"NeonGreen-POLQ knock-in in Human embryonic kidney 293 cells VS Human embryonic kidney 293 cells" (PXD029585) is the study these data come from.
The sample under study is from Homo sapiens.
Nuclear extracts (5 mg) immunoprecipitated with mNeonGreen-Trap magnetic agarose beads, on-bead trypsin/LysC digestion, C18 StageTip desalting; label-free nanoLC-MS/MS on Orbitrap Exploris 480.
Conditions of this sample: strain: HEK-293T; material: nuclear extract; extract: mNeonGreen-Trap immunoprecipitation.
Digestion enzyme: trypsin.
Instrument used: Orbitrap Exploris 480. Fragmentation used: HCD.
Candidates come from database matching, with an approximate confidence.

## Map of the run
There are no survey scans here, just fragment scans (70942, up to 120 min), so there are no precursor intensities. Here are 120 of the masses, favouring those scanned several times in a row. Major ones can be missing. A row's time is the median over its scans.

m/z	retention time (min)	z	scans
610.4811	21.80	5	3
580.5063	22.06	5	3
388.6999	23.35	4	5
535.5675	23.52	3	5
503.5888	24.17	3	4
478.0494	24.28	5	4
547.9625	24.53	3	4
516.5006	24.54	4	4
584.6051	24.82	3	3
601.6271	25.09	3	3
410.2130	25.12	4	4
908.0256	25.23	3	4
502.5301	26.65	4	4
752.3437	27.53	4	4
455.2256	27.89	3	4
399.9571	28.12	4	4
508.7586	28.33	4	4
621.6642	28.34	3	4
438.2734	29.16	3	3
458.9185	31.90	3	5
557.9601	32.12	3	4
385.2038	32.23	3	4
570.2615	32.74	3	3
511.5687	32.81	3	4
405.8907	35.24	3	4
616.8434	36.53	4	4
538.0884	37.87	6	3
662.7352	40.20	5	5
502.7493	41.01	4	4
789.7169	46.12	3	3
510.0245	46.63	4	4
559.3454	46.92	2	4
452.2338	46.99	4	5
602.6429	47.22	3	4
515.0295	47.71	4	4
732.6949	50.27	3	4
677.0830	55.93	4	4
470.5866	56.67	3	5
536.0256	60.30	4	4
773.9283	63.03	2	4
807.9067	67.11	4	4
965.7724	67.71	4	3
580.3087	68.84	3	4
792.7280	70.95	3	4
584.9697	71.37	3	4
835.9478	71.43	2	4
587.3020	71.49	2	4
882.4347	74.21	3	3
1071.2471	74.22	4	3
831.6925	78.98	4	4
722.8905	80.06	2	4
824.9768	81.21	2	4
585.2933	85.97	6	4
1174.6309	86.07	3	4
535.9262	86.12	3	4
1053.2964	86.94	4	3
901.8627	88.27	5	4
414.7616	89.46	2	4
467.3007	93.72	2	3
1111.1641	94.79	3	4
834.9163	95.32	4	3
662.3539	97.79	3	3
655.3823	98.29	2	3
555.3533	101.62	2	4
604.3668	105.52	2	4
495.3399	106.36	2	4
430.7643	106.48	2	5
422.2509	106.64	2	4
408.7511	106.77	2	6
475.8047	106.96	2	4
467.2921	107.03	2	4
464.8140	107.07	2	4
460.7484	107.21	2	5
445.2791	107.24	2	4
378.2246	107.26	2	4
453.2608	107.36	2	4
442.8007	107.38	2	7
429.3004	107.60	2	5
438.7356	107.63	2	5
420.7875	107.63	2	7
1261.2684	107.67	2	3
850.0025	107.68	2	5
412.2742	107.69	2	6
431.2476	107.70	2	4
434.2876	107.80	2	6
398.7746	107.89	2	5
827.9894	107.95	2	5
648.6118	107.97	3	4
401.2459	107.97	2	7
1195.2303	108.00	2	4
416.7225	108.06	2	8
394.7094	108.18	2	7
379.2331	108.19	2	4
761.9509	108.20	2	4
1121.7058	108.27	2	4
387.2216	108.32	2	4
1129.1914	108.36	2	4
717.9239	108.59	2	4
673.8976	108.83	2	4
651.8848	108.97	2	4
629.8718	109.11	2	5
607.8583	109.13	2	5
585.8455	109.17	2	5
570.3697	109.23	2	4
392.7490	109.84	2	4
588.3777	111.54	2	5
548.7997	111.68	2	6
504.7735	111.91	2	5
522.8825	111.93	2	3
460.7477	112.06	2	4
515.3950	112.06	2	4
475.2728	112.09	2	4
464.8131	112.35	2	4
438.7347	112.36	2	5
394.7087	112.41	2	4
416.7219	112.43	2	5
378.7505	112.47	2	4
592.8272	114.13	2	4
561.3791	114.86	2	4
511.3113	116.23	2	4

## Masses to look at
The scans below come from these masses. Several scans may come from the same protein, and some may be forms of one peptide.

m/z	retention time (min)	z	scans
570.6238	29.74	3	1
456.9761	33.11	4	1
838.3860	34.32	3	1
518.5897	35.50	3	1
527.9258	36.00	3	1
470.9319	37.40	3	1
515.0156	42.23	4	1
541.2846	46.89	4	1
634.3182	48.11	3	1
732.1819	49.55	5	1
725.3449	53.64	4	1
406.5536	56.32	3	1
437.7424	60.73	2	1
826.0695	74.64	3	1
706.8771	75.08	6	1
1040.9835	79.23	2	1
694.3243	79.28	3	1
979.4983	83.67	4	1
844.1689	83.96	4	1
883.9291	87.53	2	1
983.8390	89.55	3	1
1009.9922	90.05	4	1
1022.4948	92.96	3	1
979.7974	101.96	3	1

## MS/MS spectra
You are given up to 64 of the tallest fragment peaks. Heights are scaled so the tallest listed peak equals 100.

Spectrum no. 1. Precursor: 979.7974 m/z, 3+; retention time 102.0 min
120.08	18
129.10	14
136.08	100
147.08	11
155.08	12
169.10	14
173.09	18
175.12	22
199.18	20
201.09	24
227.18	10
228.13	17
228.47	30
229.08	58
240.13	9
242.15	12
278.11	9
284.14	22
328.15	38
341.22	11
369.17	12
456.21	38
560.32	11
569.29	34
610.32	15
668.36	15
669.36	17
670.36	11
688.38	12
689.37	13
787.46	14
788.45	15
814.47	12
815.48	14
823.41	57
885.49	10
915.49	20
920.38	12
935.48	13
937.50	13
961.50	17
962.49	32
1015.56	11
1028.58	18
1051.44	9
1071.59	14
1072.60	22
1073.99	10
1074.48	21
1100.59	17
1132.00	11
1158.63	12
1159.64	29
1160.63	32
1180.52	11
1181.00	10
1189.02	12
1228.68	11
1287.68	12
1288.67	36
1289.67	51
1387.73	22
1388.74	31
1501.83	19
Ion assignments: y1 +R = 175.12; y8 = 920.38; y9 +M = 1051.44; immonium F = 120.08
Possible identities:
#1 VDLQQFLNGQNLGIMSQMSDIEDDAR - 60%
#2 TAGPEQGPGLGGRSGAEEASGHRQDTEER selected as M+1 - 15%
The evidence is split between these peptides.
Source protein: Zinc finger protein 536 (ZNF536, O15090), if the peptide is right

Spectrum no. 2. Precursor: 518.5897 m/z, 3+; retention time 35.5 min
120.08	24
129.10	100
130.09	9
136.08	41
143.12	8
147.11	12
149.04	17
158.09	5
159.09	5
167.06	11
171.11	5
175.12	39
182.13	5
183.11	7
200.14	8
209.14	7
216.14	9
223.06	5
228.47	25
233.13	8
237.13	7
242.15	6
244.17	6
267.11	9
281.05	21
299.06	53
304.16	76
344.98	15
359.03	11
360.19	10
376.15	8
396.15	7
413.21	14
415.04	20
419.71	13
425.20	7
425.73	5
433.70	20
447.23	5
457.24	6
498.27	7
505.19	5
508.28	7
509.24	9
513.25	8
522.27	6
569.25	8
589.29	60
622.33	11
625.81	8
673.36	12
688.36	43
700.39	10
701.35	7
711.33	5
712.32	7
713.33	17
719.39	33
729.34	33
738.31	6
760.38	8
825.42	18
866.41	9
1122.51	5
Ion assignments: y1 +R = 175.12; y2 +E = 304.16; y5 +GLD = 589.29; y6 +V = 688.36; y7 +H = 825.42; y7 2+ = 413.21; y9 2+ +GL = 498.27; y13 2+ = 713.33; b7 = 729.34; b8 +H = 866.41; b8 2+ = 433.70; b12 2+ = 625.81; y1-NH3 = 158.09; b7-H2O = 711.33; b7-NH3 = 712.32; b8-NH3 2+ = 425.20; a7 = 701.35
Possible identities:
#1 KGEEDGLHVGLDER - 99%
Source protein: Zinc finger protein 536 (ZNF536, O15090)
Probable co-eluting peptide: HEELLSKPNGIYR, charge 3, m/z 519.28; its peaks: b2 = 267.11; b3 = 396.15; y4 = 508.28; b4 = 509.24; y5 = 622.33; y6 = 719.39

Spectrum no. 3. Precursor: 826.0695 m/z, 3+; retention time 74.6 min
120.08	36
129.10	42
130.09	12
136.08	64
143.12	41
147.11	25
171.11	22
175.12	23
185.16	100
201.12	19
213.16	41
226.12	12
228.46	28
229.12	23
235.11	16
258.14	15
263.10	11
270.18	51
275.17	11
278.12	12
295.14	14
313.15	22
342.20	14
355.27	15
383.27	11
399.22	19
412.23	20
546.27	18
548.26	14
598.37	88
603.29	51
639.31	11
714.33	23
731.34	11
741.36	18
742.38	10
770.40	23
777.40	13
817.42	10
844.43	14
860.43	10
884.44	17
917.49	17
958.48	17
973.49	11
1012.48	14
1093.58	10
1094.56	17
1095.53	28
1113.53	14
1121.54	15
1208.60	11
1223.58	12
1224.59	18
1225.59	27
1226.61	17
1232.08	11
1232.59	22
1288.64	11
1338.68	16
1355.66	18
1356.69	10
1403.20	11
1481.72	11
Ion assignments: y1 +K = 147.11; y5 = 546.27; y6 +G = 603.29; y7 +Q = 731.34; y8 +L = 844.43; y9 +N = 958.48; y10 +Y = 1121.54; b2 +DF = 263.10; b9 = 1012.48; b10 +T = 1113.53; b11 +L = 1226.61; b12 +E = 1355.66; y1-H2O = 129.10; y1-NH3 = 130.09; y7-NH3 = 714.33; b10-H2O = 1095.53; b10-H2O 2+ = 548.26; b11-H2O = 1208.60; a2 = 235.11; immonium F = 120.08; immonium Y = 136.08
Possible identities:
#1 DFLSHGLNQTLEYNLQGPGNMK - 99%
Source protein: Zinc finger protein 536 (ZNF536, O15090)

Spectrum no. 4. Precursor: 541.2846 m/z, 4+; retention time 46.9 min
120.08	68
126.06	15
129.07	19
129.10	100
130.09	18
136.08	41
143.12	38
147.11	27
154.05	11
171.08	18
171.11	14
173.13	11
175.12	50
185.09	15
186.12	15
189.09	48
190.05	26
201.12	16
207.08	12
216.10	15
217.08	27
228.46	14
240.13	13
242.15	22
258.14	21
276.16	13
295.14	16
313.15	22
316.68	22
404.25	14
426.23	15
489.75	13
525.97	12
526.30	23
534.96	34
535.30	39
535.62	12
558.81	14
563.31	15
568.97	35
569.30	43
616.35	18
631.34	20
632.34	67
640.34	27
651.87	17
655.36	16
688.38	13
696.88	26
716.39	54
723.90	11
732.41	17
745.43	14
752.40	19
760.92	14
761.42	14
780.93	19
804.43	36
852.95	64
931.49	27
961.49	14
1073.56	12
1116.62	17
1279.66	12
Ion assignments: y1 +K = 147.11; y2 +E = 276.16; y3 +K = 404.25; y5 +PM = 632.34; y5 2+ = 316.68; y6 +L = 745.43; y8 +GE = 931.49; y10 +GK = 1116.62; y10 2+ = 558.81; y11 +Y = 1279.66; y11 2+ = 640.34; y12 2+ +L = 696.88; y13 2+ +Q = 760.92; y14 2+ +S = 804.43; y15 2+ +P = 852.95; y15 3+ = 568.97; b2 +AG = 129.07; b3 +L = 242.15; y1-H2O = 129.10; y1-NH3 = 130.09; y2-H2O = 258.14; y11-H2O 2+ = 631.34; y13-NH3 2+ = 752.40; internal-GL-CO = 143.12; internal-GL = 171.11; internal-LS-CO = 173.13; internal-PS = 185.09; internal-GK = 186.12; internal-SE-CO = 189.09; internal-LS = 201.12; internal-SQ = 216.10; internal-SE = 217.08; internal-PSQ-H2O = 295.14; internal-PSQ = 313.15; internal-PSQL = 426.23; immonium Y = 136.08; y15 3+ M+1 = 569.30; y13 2+ M+1 = 761.42
Possible identities:
#1 AGLSEPSQLYGKGELPMKEK - 99%
Source protein: Zinc finger protein 536 (ZNF536, O15090)

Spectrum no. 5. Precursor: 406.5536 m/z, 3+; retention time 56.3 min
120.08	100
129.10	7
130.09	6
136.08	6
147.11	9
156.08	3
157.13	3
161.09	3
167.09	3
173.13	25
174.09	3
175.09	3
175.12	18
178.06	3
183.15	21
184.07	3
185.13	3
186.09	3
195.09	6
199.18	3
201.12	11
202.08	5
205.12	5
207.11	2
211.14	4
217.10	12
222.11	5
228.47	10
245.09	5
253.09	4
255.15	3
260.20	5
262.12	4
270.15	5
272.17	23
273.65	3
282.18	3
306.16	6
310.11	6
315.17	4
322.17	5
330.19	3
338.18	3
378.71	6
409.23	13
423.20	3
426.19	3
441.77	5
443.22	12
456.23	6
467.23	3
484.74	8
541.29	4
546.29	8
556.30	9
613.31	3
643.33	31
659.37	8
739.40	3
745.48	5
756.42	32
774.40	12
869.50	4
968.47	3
Ion assignments: y1 +R = 175.12; y2 +M = 306.16; y3 +H = 443.22; y3 2+ = 222.11; y4 +L = 556.30; y5 +S = 643.33; y5 2+ = 322.17; y6 +L = 756.42; y6 2+ = 378.71; y7 +I = 869.50; b2 +FN = 262.12; y3-NH3 = 426.19; y6-NH3 = 739.40; b2-NH3 = 245.09; internal-SI-CO = 173.13; internal-NS-CO = 174.09; internal-NS-H2O = 184.07; internal-SI = 201.12; internal-NS = 202.08; internal-NSI = 315.17; internal-SLH = 338.18; immonium F = 120.08
Possible identities:
#1 FNSILSLHMR - 99%
Source protein: Zinc finger protein 536 (ZNF536, O15090)

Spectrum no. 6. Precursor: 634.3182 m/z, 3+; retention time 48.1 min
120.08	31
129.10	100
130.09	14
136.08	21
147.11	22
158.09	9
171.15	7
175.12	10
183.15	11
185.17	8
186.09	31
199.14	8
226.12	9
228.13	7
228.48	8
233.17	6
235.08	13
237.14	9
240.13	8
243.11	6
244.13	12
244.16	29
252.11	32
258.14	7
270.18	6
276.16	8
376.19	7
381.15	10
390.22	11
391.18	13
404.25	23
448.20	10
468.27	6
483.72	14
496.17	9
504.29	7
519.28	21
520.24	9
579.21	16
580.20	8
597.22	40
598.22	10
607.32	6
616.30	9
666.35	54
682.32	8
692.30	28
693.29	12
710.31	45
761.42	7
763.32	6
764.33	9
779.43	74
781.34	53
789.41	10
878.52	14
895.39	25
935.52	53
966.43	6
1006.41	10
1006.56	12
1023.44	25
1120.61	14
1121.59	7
Ion assignments: y1 +K = 147.11; y2 +E = 276.16; y3 +K = 404.25; y4 +D = 519.28; y5 +F = 666.35; y6 +L = 779.43; y6 2+ = 390.22; y8 +GV = 935.52; y8 2+ = 468.27; y9 +A = 1006.56; y10 +N = 1120.61; b2 +NH = 252.11; b3 +E = 381.15; b4 +D = 496.17; b5 +T = 597.22; b6 +L = 710.31; b7 +A = 781.34; b7 2+ = 391.18; b8 +N = 895.39; b8 2+ = 448.20; b9 +A = 966.43; b9 2+ = 483.72; b10 +G = 1023.44; y1-H2O = 129.10; y1-NH3 = 130.09; y2-H2O = 258.14; y6-H2O = 761.42; b2-NH3 = 235.08; b5-H2O = 579.21; b5-NH3 = 580.20; b6-H2O = 692.30; b6-NH3 = 693.29; b7-H2O = 763.32; b7-NH3 = 764.33; b10-NH3 = 1006.41; a6 = 682.32; internal-AN-CO = 158.09; internal-AN = 186.09; internal-AGV = 228.13; internal-NAG = 243.11; internal-DK = 244.13; internal-GVL = 270.18; internal-LFD = 376.19; internal-FDKE = 520.24; immonium F = 120.08
Possible identities:
#1 NHEDTLANAGVLFDKEK - 99%
Source protein: Zinc finger protein 536 (ZNF536, O15090)

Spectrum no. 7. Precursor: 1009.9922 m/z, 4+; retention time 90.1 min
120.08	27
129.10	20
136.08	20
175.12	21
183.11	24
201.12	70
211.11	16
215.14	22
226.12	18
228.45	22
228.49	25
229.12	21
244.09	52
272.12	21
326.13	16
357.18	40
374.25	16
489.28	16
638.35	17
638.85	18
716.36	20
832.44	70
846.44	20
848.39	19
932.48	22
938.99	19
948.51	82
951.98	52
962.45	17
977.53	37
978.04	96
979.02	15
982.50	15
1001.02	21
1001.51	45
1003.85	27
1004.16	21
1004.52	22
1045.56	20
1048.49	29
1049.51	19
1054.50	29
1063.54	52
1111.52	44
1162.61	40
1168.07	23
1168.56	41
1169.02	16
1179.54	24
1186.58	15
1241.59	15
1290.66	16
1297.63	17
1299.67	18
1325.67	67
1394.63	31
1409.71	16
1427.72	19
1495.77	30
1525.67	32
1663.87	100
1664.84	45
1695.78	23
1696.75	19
Ion assignments: y3 +ARK = 374.25; y4 +D = 489.28; y7 +IED = 846.44; y9 +SD = 1048.49; y10 +M = 1179.54; y12 +SQ = 1394.63; y13 +M = 1525.67; y15 +GI = 1695.78; y15 2+ = 848.39; y19 2+ = 1054.50; y20 2+ +N = 1111.52; y21 2+ +L = 1168.07; y22 2+ +F = 1241.59; b2 +EV = 229.12; b11 = 1186.58; b12 +L = 1299.67; b13 +Q = 1427.72; b35 3+ = 1297.63; y1-H2O = 129.10; b2-H2O = 211.11; b3-H2O = 326.13; b11-H2O = 1168.56; b13-H2O = 1409.71; b19-NH3 2+ = 1049.51; a2 = 201.12; immonium F = 120.08
Possible identities:
#1 EVDTSLNGRVDLQQFLNGQNLGIMSQMSDIEDDARK - 90%
Source protein: Zinc finger protein 536 (ZNF536, O15090)
Probable co-eluting peptide: QDIPAGLYVDPYELASLR, charge 2, m/z 1010.53; its peaks: y1 = 175.12; b2 = 244.09; b3 = 357.18; y8 = 948.51; y9 = 1063.54; y10 = 1162.61; y11 = 1325.67; y15 = 1663.87

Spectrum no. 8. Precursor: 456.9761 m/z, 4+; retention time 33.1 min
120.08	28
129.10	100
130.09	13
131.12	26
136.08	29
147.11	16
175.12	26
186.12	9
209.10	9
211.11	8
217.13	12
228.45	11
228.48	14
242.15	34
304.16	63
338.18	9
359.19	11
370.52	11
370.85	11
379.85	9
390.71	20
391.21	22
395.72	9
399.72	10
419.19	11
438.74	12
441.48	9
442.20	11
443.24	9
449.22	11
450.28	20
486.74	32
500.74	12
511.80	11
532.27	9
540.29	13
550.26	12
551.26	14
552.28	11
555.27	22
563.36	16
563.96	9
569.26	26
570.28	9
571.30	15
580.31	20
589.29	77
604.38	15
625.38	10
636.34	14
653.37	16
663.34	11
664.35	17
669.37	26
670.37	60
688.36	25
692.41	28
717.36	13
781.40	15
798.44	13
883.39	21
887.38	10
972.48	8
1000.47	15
Relative to scan 2, this peptide measures about 271.13 Da heavier. The peaks in common include that scan's y1, y2, y5 and y6. Shifted by that mass, divided by the ion's charge: scan 2's b7 to 1000.47 (b9 here), b8 2+ to 569.26 (b10 2+ here).
Ion assignments: y1 +R = 175.12; y2 +E = 304.16; y3 +D = 419.19; y4 +L = 532.27; y5 +G = 589.29; y6 +V = 688.36; y10 3+ = 370.85; b8 = 887.38; b9 +L = 1000.47; b9 2+ = 500.74; b10 2+ +H = 569.26; b10 3+ = 379.85; a9 = 972.48
Possible identities:
#1 DRKGEEDGLHVGLDER - 99%
Source protein: Zinc finger protein 536 (ZNF536, O15090)

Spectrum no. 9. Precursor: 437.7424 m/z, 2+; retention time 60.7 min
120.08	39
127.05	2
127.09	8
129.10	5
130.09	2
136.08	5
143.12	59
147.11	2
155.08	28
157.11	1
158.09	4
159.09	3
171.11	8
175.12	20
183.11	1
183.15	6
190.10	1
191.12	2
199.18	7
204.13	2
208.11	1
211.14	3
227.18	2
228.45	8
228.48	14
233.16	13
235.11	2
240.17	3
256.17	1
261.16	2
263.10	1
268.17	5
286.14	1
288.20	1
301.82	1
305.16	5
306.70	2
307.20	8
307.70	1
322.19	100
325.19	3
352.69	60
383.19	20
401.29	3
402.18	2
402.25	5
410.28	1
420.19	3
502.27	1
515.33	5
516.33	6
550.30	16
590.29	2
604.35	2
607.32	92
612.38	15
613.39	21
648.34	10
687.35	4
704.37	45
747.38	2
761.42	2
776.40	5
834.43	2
Ion assignments: y1 +R = 175.12; y2 +F = 322.19; y4 +ID = 550.30; y5 +G = 607.32; y6 +P = 704.37; y6 2+ = 352.69; b2 +GL = 171.11; b3 +P = 268.17; b4 +G = 325.19; y1-H2O = 157.11; y1-NH3 = 158.09; y2-NH3 = 305.16; y3-NH3 = 420.19; y5-NH3 = 590.29; y6-NH3 = 687.35; a2 = 143.12; a3 = 240.17; internal-PG-CO = 127.09; internal-PG = 155.08; internal-LP-CO = 183.15; internal-LP = 211.14; internal-DF-CO = 235.11; internal-DF = 263.10; internal-GID = 286.14; internal-PGID = 383.19; immonium F = 120.08
Possible identities:
#1 GLPGIDFR - 98%
Source protein: Zinc finger protein 536 (ZNF536, O15090)

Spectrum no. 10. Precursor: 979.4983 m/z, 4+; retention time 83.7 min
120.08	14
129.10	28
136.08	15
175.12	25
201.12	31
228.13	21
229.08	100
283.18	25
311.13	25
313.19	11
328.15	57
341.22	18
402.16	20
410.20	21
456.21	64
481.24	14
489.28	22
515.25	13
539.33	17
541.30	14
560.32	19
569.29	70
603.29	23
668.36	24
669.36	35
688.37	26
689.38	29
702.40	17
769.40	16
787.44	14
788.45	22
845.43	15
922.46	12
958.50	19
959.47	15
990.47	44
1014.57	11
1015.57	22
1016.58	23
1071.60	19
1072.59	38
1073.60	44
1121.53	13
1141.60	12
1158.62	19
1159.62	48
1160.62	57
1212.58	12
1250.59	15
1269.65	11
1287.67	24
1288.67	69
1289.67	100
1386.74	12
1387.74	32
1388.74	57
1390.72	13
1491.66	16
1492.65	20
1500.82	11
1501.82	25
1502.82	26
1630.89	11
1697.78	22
Ion assignments: y6 = 603.29; y10 = 1121.53; y11 +E = 1250.59; b5 = 541.30; b7 +LD = 769.40; y1-H2O = 129.10; a2 = 201.12; immonium F = 120.08; immonium Y = 136.08
Possible identities:
#1 DLPSKLDPLESSRDFLSHGLNQTLEYNLQGPGNMK selected as M+1 - 55%
Source protein: Zinc finger protein 536 (ZNF536, O15090), if the peptide is right

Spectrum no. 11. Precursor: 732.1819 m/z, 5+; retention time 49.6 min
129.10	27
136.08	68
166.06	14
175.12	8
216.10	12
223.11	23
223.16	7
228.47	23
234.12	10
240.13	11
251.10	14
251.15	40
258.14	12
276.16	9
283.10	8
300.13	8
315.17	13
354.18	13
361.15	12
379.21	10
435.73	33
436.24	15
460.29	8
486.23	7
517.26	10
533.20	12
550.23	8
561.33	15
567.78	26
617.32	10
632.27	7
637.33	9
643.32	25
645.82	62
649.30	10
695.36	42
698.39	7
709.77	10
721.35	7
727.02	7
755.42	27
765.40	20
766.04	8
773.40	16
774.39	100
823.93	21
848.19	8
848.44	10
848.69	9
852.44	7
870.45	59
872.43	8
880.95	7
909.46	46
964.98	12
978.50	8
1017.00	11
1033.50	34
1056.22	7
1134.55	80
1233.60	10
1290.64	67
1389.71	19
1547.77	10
Ion assignments: y7 = 773.40; y8 +P = 870.45; y8 2+ = 435.73; y20 3+ = 765.40; b2 +LH = 251.15; b3 +Q = 379.21; y1-H2O = 129.10; y2-H2O = 258.14; y8-H2O = 852.44; a2 = 223.16
Possible identities:
#1 LHQITSQLSHAFPELHPRPNPEEKPPASLEEK - 60%
Source protein: Zinc finger protein 536 (ZNF536, O15090), if the peptide is right

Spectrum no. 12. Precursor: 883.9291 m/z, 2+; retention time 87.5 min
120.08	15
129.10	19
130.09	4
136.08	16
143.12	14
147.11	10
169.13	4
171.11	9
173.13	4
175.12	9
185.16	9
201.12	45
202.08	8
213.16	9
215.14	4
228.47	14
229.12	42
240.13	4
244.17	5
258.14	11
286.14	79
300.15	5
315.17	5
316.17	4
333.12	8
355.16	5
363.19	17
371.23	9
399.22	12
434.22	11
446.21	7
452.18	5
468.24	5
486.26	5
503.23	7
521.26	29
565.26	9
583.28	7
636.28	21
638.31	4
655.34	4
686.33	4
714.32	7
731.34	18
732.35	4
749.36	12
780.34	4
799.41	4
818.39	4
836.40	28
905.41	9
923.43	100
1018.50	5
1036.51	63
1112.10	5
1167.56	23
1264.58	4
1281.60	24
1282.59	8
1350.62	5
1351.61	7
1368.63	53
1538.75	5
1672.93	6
Ion assignments: y1 +K = 147.11; y3 +SE = 363.19; y4 +A = 434.22; y5 +S = 521.26; y6 +D = 636.28; y7 +L = 749.36; y8 +S = 836.40; y9 +S = 923.43; y10 +I = 1036.51; y11 +M = 1167.56; y12 +N = 1281.60; y13 +S = 1368.63; y15 +GL = 1538.75; b2 +DL = 229.12; b3 +G = 286.14; b4 +L = 399.22; b5 +S = 486.26; b7 +NM = 731.34; y1-H2O = 129.10; y1-NH3 = 130.09; y8-H2O = 818.39; y9-H2O = 905.41; y12-NH3 = 1264.58; y13-H2O = 1350.62; y13-NH3 = 1351.61; b5-H2O = 468.24; b7-NH3 = 714.32; a2 = 201.12; a3 = 258.14; a4 = 371.23; internal-LG-CO = 143.12; internal-LG = 171.11; internal-SN = 202.08; internal-SNM = 333.12; internal-LSNM = 446.21
Possible identities:
#1 DLGLSNMISSLDSASEK - 99%
Source protein: Zinc finger protein 536 (ZNF536, O15090)

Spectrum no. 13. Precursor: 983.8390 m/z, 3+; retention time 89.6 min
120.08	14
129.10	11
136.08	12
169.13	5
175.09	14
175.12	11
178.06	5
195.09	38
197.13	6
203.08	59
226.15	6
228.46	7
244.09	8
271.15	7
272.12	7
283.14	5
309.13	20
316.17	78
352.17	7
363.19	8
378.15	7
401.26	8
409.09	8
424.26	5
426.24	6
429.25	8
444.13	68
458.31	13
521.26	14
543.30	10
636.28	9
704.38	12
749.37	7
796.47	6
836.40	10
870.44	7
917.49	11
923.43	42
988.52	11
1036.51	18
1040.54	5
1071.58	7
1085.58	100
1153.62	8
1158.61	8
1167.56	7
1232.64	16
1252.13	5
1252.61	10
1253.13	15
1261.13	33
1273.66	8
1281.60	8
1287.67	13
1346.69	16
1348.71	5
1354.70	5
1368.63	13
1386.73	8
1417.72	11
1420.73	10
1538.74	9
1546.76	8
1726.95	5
Relative to scan 12, this peptide measures about 1182.65 Da heavier. Shared peaks include that scan's y7, y8, y9, y10, y11, y12, y13 and y15.
Ion assignments: y3 +SEK = 363.19; y5 +SA = 521.26; y6 +D = 636.28; y7 +L = 749.37; y8 +S = 836.40; y9 +S = 923.43; y10 +I = 1036.51; y11 +M = 1167.56; y12 +N = 1281.60; y13 +S = 1368.63; y15 +GL = 1538.74; y24 2+ = 1261.13; b2 +MA = 203.08; b3 +L = 316.17; b4 +L = 429.25; y1-H2O = 129.10; y24-NH3 2+ = 1252.61; a2 = 175.09; a4 = 401.26; internal-PSLQ = 426.24
Possible identities:
#1 MALLPSLQSNKDLGLSNMISSLDSASEK - 99%
Source protein: Zinc finger protein 536 (ZNF536, O15090)

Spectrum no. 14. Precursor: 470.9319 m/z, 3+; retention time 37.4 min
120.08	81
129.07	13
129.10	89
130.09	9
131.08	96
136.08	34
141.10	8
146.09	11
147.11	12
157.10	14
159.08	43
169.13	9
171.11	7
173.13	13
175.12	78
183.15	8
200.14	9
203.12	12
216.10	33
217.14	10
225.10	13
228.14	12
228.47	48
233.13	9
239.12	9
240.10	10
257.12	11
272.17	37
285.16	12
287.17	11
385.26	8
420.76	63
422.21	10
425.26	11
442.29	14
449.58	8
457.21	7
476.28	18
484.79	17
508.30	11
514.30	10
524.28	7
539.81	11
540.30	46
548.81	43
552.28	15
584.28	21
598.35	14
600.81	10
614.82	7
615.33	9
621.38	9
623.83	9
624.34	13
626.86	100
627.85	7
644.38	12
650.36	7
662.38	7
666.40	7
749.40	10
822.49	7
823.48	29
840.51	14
Ion assignments: y1 +R = 175.12; y7 = 840.51; y7 2+ = 420.76; y8 2+ +Q = 484.79; y9 2+ +Q = 548.81; y10 2+ +V = 598.35; y11 2+ +G = 626.86; y12 2+ +A = 662.38; b2 +SA = 159.08; b3 +G = 216.10; y7-NH3 = 823.48; y8-NH3 2+ = 476.28; y9-H2O 2+ = 539.81; y9-NH3 2+ = 540.30; a2 = 131.08; internal-AG = 129.07; internal-GV-CO = 129.10; internal-GV = 157.10; internal-VQ-CO = 200.14; internal-VQ = 228.14; internal-QQ = 257.12; internal-GVQ = 285.16; internal-PALLRD = 666.40
Possible identities:
#1 SAGVQQPALLRDR - 99%
Source protein: Zinc finger protein 536 (ZNF536, O15090)

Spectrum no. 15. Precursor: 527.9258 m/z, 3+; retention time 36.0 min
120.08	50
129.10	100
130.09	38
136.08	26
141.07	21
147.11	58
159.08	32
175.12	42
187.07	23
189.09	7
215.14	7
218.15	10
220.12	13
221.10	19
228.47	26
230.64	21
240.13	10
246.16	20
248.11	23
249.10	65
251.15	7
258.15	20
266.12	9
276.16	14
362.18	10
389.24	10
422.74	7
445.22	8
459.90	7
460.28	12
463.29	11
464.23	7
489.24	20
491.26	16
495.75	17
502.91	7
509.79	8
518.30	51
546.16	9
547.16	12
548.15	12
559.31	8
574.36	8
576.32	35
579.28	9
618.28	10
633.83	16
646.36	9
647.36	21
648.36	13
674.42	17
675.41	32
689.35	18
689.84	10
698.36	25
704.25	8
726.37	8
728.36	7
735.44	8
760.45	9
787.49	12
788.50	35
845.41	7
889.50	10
Ion assignments: y1 +R = 175.12; y3 2+ +ER = 230.64; y7 2+ = 422.74; y8 2+ +H = 491.26; y10 2+ +GL = 576.32; y11 2+ +D = 633.83; y12 2+ +E = 698.36; b2 +GE = 187.07; y12-H2O 2+ = 689.35; y12-NH3 2+ = 689.84; a2 = 159.08
Possible identities:
#1 GEEDGLHVGLDERR - 99%
Source protein: Zinc finger protein 536 (ZNF536, O15090)

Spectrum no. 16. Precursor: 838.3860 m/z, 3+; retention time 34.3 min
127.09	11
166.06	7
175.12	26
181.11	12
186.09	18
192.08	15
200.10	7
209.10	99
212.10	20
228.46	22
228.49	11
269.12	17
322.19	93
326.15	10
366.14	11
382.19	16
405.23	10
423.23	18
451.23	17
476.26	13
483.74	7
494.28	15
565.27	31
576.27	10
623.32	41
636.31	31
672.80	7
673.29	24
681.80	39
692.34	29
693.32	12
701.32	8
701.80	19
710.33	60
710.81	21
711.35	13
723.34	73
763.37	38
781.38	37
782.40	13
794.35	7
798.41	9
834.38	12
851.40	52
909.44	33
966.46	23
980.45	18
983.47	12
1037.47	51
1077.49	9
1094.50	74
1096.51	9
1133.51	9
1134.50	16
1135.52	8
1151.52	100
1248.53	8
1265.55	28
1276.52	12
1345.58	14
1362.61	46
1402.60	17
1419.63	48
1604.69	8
Ion assignments: y1 +R = 175.12; y3 +EF = 451.23; y4 +N = 565.27; y5 +A = 636.31; y6 +S = 723.34; y7 +Q = 851.40; y8 +E = 980.45; y9 +G = 1037.47; y10 +G = 1094.50; y11 +G = 1151.52; y12 +N = 1265.55; y13 +P = 1362.61; y13 2+ = 681.80; y14 +G = 1419.63; y16 +GQ = 1604.69; b2 +AH = 209.10; b3 +I = 322.19; b4 +T = 423.23; b5 +A = 494.28; b6 +E = 623.32; b8 +SA = 781.38; b9 +Q = 909.44; b10 +G = 966.46; b10 2+ = 483.74; b12 2+ +QG = 576.27; b15 2+ +PNG = 710.33; y7-NH3 = 834.38; y11-H2O = 1133.51; y12-NH3 = 1248.53; y13-NH3 = 1345.58; y13-H2O 2+ = 672.80; y13-NH3 2+ = 673.29; y14-NH3 = 1402.60; y14-NH3 2+ = 701.80; y16-NH3 2+ = 794.35; b4-H2O = 405.23; b5-H2O = 476.26; b7-H2O = 692.34; b8-H2O = 763.37; b8-H2O 2+ = 382.19; b11-NH3 = 1077.49; a2 = 181.11; internal-QG = 186.09; internal-AQ = 200.10; internal-PN = 212.10; internal-GPN = 269.12; internal-GPNG = 326.15
Possible identities:
#1 AHITAESAQGQGPNGGGEQSANEFR - 99%
Source protein: Zinc finger protein 536 (ZNF536, O15090)

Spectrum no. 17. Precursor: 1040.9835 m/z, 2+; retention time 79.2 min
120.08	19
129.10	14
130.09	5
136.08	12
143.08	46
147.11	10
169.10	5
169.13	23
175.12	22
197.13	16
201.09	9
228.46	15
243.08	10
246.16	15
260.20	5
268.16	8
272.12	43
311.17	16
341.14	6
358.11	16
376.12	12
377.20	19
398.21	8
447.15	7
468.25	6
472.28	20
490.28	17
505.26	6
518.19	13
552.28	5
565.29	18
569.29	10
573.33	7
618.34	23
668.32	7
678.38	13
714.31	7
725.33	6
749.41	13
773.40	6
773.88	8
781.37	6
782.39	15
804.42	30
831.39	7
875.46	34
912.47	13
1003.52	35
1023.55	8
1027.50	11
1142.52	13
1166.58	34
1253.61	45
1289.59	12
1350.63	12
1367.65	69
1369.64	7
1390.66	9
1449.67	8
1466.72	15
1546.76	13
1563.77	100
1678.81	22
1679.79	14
Ion assignments: y1 +R = 175.12; y2 +A = 246.16; y3 +M = 377.20; y4 +L = 490.28; y5 +Q = 618.34; y6 +W = 804.42; y7 +A = 875.46; y8 +Q = 1003.52; y9 +Y = 1166.58; y10 +S = 1253.61; y11 +N = 1367.65; y12 +V = 1466.72; y13 +P = 1563.77; y13 2+ = 782.39; y14 +D = 1678.81; b2 +AA = 143.08; b3 +E = 272.12; b5 +MD = 518.19; b7 +PV = 714.31; y11-NH3 = 1350.63; y13-NH3 = 1546.76; y13-NH3 2+ = 773.88; y14-NH3 2+ = 831.39; internal-PV-CO = 169.13; internal-PV = 197.13; internal-AE = 201.09; internal-PVN = 311.17; internal-EMD-H2O = 358.11; internal-EMD = 376.12; internal-PVNS = 398.21; internal-AEMD = 447.15; immonium Y = 136.08
Possible identities:
#1 AAEMDPVNSYQAWQLMAR - 99%
Source protein: Zinc finger protein 536 (ZNF536, O15090)

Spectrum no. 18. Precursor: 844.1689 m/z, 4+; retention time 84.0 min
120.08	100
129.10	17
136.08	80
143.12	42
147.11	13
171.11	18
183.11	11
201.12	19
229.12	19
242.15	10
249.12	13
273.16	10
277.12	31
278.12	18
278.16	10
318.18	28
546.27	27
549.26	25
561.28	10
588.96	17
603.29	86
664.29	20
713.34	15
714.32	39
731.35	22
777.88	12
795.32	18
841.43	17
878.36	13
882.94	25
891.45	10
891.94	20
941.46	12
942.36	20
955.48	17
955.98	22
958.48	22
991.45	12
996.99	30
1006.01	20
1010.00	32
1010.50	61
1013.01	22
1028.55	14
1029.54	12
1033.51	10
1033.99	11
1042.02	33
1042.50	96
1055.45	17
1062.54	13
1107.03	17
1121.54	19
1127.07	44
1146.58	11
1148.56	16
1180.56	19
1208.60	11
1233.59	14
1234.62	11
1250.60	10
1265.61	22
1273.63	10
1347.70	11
Compared with scan 3, the neutral mass is about 897.46 Da heavier. Shared peaks include scan 3's y1, y5, y6, y7, y9 and y10.
Ion assignments: y1 +K = 147.11; y2 +M = 278.16; y5 +PGN = 546.27; y6 +G = 603.29; y7 +Q = 731.35; y9 +NL = 958.48; y10 +Y = 1121.54; y10 2+ = 561.28; y11 +E = 1250.60; b2 +LD = 229.12; b11 = 1273.63; b14 2+ +SHG = 777.88; b16 2+ +LN = 891.45; b17 2+ +Q = 955.48; b18 2+ +T = 1006.01; b19 2+ +L = 1062.54; b20 2+ +E = 1127.07; b21 2+ +Y = 1208.60; b22 2+ +N = 1265.61; y1-H2O = 129.10; y7-NH3 = 714.32; y9-NH3 = 941.46; y19-H2O 2+ = 1042.02; y19-NH3 2+ = 1042.50; b16-NH3 2+ = 882.94; b18-H2O 2+ = 996.99; a2 = 201.12; internal-LQ = 242.15; immonium F = 120.08; immonium Y = 136.08; b16 2+ M+1 = 891.94; b17 2+ M+1 = 955.98
Possible identities:
#1 LDPLESSRDFLSHGLNQTLEYNLQGPGNMK - 99%
Source protein: Zinc finger protein 536 (ZNF536, O15090)
Probable co-eluting peptide: GIFEPFGRIESIQLM[Oxidation]MDSETGR, charge 3, m/z 843.74; its peaks: b2 = 171.11; b3 = 318.18; y5 = 549.26; y6 = 664.29; y9 = 1055.45

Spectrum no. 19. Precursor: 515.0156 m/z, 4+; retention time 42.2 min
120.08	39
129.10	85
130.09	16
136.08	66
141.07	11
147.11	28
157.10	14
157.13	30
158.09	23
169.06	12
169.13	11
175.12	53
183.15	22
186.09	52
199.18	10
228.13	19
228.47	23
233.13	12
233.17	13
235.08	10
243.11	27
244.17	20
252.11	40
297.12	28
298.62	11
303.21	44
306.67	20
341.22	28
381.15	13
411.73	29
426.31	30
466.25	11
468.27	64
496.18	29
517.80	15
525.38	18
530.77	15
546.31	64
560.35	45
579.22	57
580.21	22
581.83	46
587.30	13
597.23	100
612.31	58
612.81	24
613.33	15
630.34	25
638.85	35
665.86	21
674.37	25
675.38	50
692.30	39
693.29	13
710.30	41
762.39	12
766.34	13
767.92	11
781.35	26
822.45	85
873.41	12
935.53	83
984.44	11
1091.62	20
Compared with scan 6, this peptide measures about 156.10 Da heavier. Shared peaks include that scan's b2, b3, b4, b5, b6 and b7. Moved by the same mass: scan 6's y1 to 303.21 (y2 here), y3 to 560.35 (y4 here), y4 to 675.38 (y5 here), y5 to 822.45 (y6 here), y6 to 935.53 (y7 here).
Ion assignments: y1 +R = 175.12; y2 +K = 303.21; y4 +KE = 560.35; y5 +D = 675.38; y6 +F = 822.45; y6 2+ = 411.73; y7 +L = 935.53; y7 2+ = 468.27; y8 2+ +V = 517.80; y9 +G = 1091.62; y9 2+ = 546.31; y10 2+ +A = 581.83; y11 2+ +N = 638.85; y12 2+ +A = 674.37; b2 +NH = 252.11; b3 +E = 381.15; b4 +D = 496.18; b5 +T = 597.23; b6 +L = 710.30; b7 +A = 781.35; y1-NH3 = 158.09; y11-NH3 2+ = 630.34; y12-NH3 2+ = 665.86; b2-NH3 = 235.08; b5-H2O = 579.22; b6-H2O = 692.30; internal-GV-CO = 129.10; internal-GV = 157.10; internal-AN = 186.09; internal-AGV = 228.13; internal-NAG = 243.11; internal-AGVL = 341.22; immonium F = 120.08
Possible identities:
#1 NHEDTLANAGVLFDKEKR - 99%
Source protein: Zinc finger protein 536 (ZNF536, O15090)

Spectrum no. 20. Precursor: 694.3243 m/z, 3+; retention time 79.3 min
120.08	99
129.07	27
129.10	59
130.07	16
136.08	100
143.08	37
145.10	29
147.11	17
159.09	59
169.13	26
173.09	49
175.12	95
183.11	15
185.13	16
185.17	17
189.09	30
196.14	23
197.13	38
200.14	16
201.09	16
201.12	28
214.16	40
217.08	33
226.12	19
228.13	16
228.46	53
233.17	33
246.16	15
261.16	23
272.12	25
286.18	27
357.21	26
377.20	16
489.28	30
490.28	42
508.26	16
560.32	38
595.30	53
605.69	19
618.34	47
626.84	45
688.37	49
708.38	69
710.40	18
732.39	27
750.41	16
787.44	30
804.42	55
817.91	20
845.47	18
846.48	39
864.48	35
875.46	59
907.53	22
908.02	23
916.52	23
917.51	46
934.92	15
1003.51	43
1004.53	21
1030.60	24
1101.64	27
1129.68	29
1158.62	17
The same neutral mass as scan 17, at another charge and at about the same time. Shared peaks include that scan's y1, y2, y3, y4, y5, y6, y7 and y8.
Ion assignments: y1 +R = 175.12; y2 +A = 246.16; y3 +M = 377.20; y4 +L = 490.28; y5 +Q = 618.34; y6 +W = 804.42; y7 +A = 875.46; y8 +Q = 1003.51; b2 +AA = 143.08; b3 +E = 272.12; immonium Y = 136.08; immonium W = 159.09
Possible identities:
#1 AAEMDPVNSYQAWQLMAR - 99%
Source protein: Zinc finger protein 536 (ZNF536, O15090)

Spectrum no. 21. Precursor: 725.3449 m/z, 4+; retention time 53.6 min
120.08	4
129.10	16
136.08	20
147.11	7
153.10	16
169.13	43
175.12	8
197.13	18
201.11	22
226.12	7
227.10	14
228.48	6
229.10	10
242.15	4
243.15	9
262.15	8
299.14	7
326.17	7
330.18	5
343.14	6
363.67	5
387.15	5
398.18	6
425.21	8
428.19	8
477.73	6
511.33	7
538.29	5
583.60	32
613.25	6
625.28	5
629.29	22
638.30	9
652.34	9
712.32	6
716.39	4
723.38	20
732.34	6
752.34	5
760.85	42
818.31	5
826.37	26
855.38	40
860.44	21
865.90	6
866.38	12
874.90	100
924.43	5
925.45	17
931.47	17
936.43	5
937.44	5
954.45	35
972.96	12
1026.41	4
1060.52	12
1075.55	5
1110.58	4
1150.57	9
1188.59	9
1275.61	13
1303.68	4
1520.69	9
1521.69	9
Ion assignments: y1 +R = 175.12; y3 +YS = 425.21; y4 +L = 538.29; y5 +N = 652.34; y6 +A = 723.38; y7 +H = 860.44; y8 +A = 931.47; y9 +E = 1060.52; y11 +SQ = 1275.61; y11 2+ = 638.30; y13 2+ +GM = 732.34; y14 +G = 1520.69; y14 2+ = 760.85; y15 2+ +M = 826.37; y16 2+ +P = 874.90; y16 3+ = 583.60; y17 2+ +V = 924.43; y18 2+ +P = 972.96; b2 +NK = 243.15; b3 +S = 330.18; b6 +PSD = 629.29; b7 2+ +P = 363.67; b8 +E = 855.38; b8 2+ = 428.19; b9 +V = 954.45; b9 2+ = 477.73; b11 +PV = 1150.57; y14-NH3 2+ = 752.34; y16-NH3 2+ = 866.38; b2-NH3 = 226.12; b9-H2O = 936.43; internal-VP-CO = 169.13; internal-VP = 197.13; internal-PM-CO = 201.11; internal-PE = 227.10; internal-PM = 229.10; internal-PEV = 326.17; internal-PMGG = 343.14; internal-SPSD = 387.15; internal-PSDPEV = 625.28; immonium Y = 136.08; b9-H2O M+1 = 937.44; y14 M+1 = 1521.69
Possible identities:
#1 NKSPSDPEVPVPMGGMSQEAHANLYSR - 99%
Source protein: Zinc finger protein 536 (ZNF536, O15090)

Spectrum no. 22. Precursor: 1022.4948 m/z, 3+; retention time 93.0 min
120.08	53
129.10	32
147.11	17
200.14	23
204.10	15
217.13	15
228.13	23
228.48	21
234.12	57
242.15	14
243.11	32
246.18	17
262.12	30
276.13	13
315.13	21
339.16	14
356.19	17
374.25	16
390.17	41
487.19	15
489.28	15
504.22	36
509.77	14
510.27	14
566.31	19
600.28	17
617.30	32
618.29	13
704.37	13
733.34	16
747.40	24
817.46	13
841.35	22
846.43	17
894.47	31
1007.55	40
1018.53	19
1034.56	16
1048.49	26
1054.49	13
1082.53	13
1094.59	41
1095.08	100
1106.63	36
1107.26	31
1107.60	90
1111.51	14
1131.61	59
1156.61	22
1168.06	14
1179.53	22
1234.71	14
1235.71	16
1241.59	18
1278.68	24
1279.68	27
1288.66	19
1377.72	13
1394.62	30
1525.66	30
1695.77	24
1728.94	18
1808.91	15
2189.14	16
Against scan 7, the neutral mass is about 971.48 Da lighter. Shared peaks include that scan's y10, y12, y13, y15, y19 2+, y20 2+, y21 2+ and y22 2+.
Ion assignments: y1 +K = 147.11; y3 +AR = 374.25; y4 +D = 489.28; y6 +ED = 733.34; y7 +I = 846.43; y9 +SD = 1048.49; y10 +M = 1179.53; y12 +SQ = 1394.62; y13 +M = 1525.66; y15 +GI = 1695.77; y19 2+ = 1054.49; y20 2+ +N = 1111.51; y21 2+ +L = 1168.06; y22 2+ +F = 1241.59; y1-H2O = 129.10; internal-QNL = 356.19; immonium F = 120.08
Possible identities:
#1 VDLQQFLNGQNLGIMSQMSDIEDDARK - 99%
Source protein: Zinc finger protein 536 (ZNF536, O15090)
Probable co-eluting peptide: NFQNIFPPSATLHLSNIPPSVSEEDLKVLFSSNGGVVK, charge 4, m/z 1021.29; its peaks: y2 = 246.18; b2 = 262.12; b3 = 390.17; b4 = 504.22; b5 = 617.30; y8 = 747.40; y9 = 894.47; y10 = 1007.55; y11 = 1106.63; y12 = 1234.71

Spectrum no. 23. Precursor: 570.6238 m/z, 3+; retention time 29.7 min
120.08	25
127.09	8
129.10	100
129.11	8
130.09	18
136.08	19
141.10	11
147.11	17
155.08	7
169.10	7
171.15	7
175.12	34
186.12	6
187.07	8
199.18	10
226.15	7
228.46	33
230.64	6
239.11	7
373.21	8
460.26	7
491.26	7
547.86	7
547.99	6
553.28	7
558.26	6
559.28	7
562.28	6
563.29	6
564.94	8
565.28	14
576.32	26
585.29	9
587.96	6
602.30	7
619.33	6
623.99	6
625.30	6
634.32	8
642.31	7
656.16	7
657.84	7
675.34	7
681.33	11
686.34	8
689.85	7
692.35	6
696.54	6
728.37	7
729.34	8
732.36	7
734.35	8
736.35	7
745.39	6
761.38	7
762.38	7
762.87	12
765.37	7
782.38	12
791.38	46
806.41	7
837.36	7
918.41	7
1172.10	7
Relative to scan 15, the neutral mass is about 128.09 Da heavier. Recurring here: that scan's y1, y3 2+, y8 2+ and y10 2+.
Ion assignments: y1 +R = 175.12; y3 +ER = 460.26; y3 2+ = 230.64; y6 +GLD = 745.39; y6 2+ = 373.21; y8 2+ +HV = 491.26; y10 2+ +GL = 576.32; y13 2+ +EED = 762.87; y14 2+ +G = 791.38; b2 +KG = 186.12; b7 = 729.34; y4-NH3 = 558.26; y6-NH3 = 728.37; y14-H2O 2+ = 782.38; b2-NH3 = 169.10; b11-H2O 2+ = 559.28; b13-H2O 2+ = 681.33; p-NH3 3+ = 564.94; immonium R = 129.11; p-NH3 3+ M+1 = 565.28
Possible identities:
#1 KGEEDGLHVGLDERR - 99%
Source protein: Zinc finger protein 536 (ZNF536, O15090)

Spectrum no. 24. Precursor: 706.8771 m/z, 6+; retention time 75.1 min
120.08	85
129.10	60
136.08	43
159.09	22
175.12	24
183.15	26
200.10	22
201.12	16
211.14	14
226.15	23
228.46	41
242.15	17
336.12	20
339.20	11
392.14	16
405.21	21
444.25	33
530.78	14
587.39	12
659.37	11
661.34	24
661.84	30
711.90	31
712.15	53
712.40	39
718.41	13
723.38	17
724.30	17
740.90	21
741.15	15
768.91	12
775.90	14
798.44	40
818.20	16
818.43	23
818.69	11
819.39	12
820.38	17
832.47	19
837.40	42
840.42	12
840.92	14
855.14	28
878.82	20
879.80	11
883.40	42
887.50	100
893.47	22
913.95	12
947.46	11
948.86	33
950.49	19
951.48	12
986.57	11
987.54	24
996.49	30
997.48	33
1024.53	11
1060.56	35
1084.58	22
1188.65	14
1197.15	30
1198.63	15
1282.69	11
Ion assignments: y1 +R = 175.12; y5 = 587.39; y7 +NM = 832.47; y9 +PM = 1060.56; y9 2+ = 530.78; y10 +K = 1188.65; y16 2+ = 893.47; y19 2+ +PER = 1084.58; y19 3+ = 723.38; y21 2+ +PK = 1197.15; y21 3+ = 798.44; y23 3+ +GL = 855.14; y24 3+ +A = 878.82; y26 3+ +PL = 948.86; b6 = 724.30; b7 +L = 837.40; b8 +L = 950.49; b7-H2O = 819.39; b7-NH3 = 820.38; b17-NH3 2+ = 913.95; internal-LAG = 242.15; internal-PLAG = 339.20; immonium W = 159.09
Possible identities:
#1 QWHSQGLLQAQDPLAGLPKPERGPQSLDKPMNMLSVLR - 90%
Source protein: Zinc finger protein 536 (ZNF536, O15090)
Probable co-eluting peptide: KPPEADMNIFEDIGDYVPSTTKTPR, charge 4, m/z 706.10; its peaks: b2 = 226.15; b8 = 883.40; y8 = 887.50; y9 = 986.57; b9 = 996.49

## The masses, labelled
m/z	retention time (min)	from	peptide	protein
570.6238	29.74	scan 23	KGEEDGLHVGLDERR	ZNF536
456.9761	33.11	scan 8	DRKGEEDGLHVGLDER	ZNF536
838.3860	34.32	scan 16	AHITAESAQGQGPNGGGEQSANEFR	ZNF536
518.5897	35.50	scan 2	KGEEDGLHVGLDER	ZNF536
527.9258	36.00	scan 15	GEEDGLHVGLDERR	ZNF536
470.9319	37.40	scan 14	SAGVQQPALLRDR	ZNF536
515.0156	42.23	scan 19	NHEDTLANAGVLFDKEKR	ZNF536
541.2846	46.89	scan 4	AGLSEPSQLYGKGELPMKEK	ZNF536
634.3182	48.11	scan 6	NHEDTLANAGVLFDKEK	ZNF536
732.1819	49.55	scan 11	LHQITSQLSHAFPELHPRPNPEEKPPASLEEK (uncertain)	ZNF536, if the peptide is right
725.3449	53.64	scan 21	NKSPSDPEVPVPMGGMSQEAHANLYSR	ZNF536
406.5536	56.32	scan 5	FNSILSLHMR	ZNF536
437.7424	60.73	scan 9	GLPGIDFR	ZNF536
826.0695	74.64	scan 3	DFLSHGLNQTLEYNLQGPGNMK	ZNF536
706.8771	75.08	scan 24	QWHSQGLLQAQDPLAGLPKPERGPQSLDKPMNMLSVLR	ZNF536
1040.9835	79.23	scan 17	AAEMDPVNSYQAWQLMAR	ZNF536
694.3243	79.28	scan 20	AAEMDPVNSYQAWQLMAR	ZNF536
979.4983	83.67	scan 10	DLPSKLDPLESSRDFLSHGLNQTLEYNLQGPGNMK selected as M+1 (uncertain)	ZNF536, if the peptide is right
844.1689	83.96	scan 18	LDPLESSRDFLSHGLNQTLEYNLQGPGNMK	ZNF536
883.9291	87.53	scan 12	DLGLSNMISSLDSASEK	ZNF536
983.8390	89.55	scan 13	MALLPSLQSNKDLGLSNMISSLDSASEK	ZNF536
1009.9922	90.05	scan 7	EVDTSLNGRVDLQQFLNGQNLGIMSQMSDIEDDARK	ZNF536
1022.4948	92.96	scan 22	VDLQQFLNGQNLGIMSQMSDIEDDARK	ZNF536
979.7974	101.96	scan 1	VDLQQFLNGQNLGIMSQMSDIEDDAR (uncertain)	ZNF536, if the peptide is right

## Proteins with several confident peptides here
- Scans 2, 3, 4, 5, 6, 7, 8, 9, 12, 13, 14, 15, 16, 17, 18, 19, 20, 21, 22, 23 and 24: 20 peptides of Zinc finger protein 536 (ZNF536, O15090). These scans cover residues 91-126, 141-150, 322-346, 403-429, 444-463, 512-529, 547-564, 598-627, 656-672, 732-744, 844-851, 1051-1078 and 1232-1269 of its 1300 residues. Scans 1, 10 and 11 may belong here too.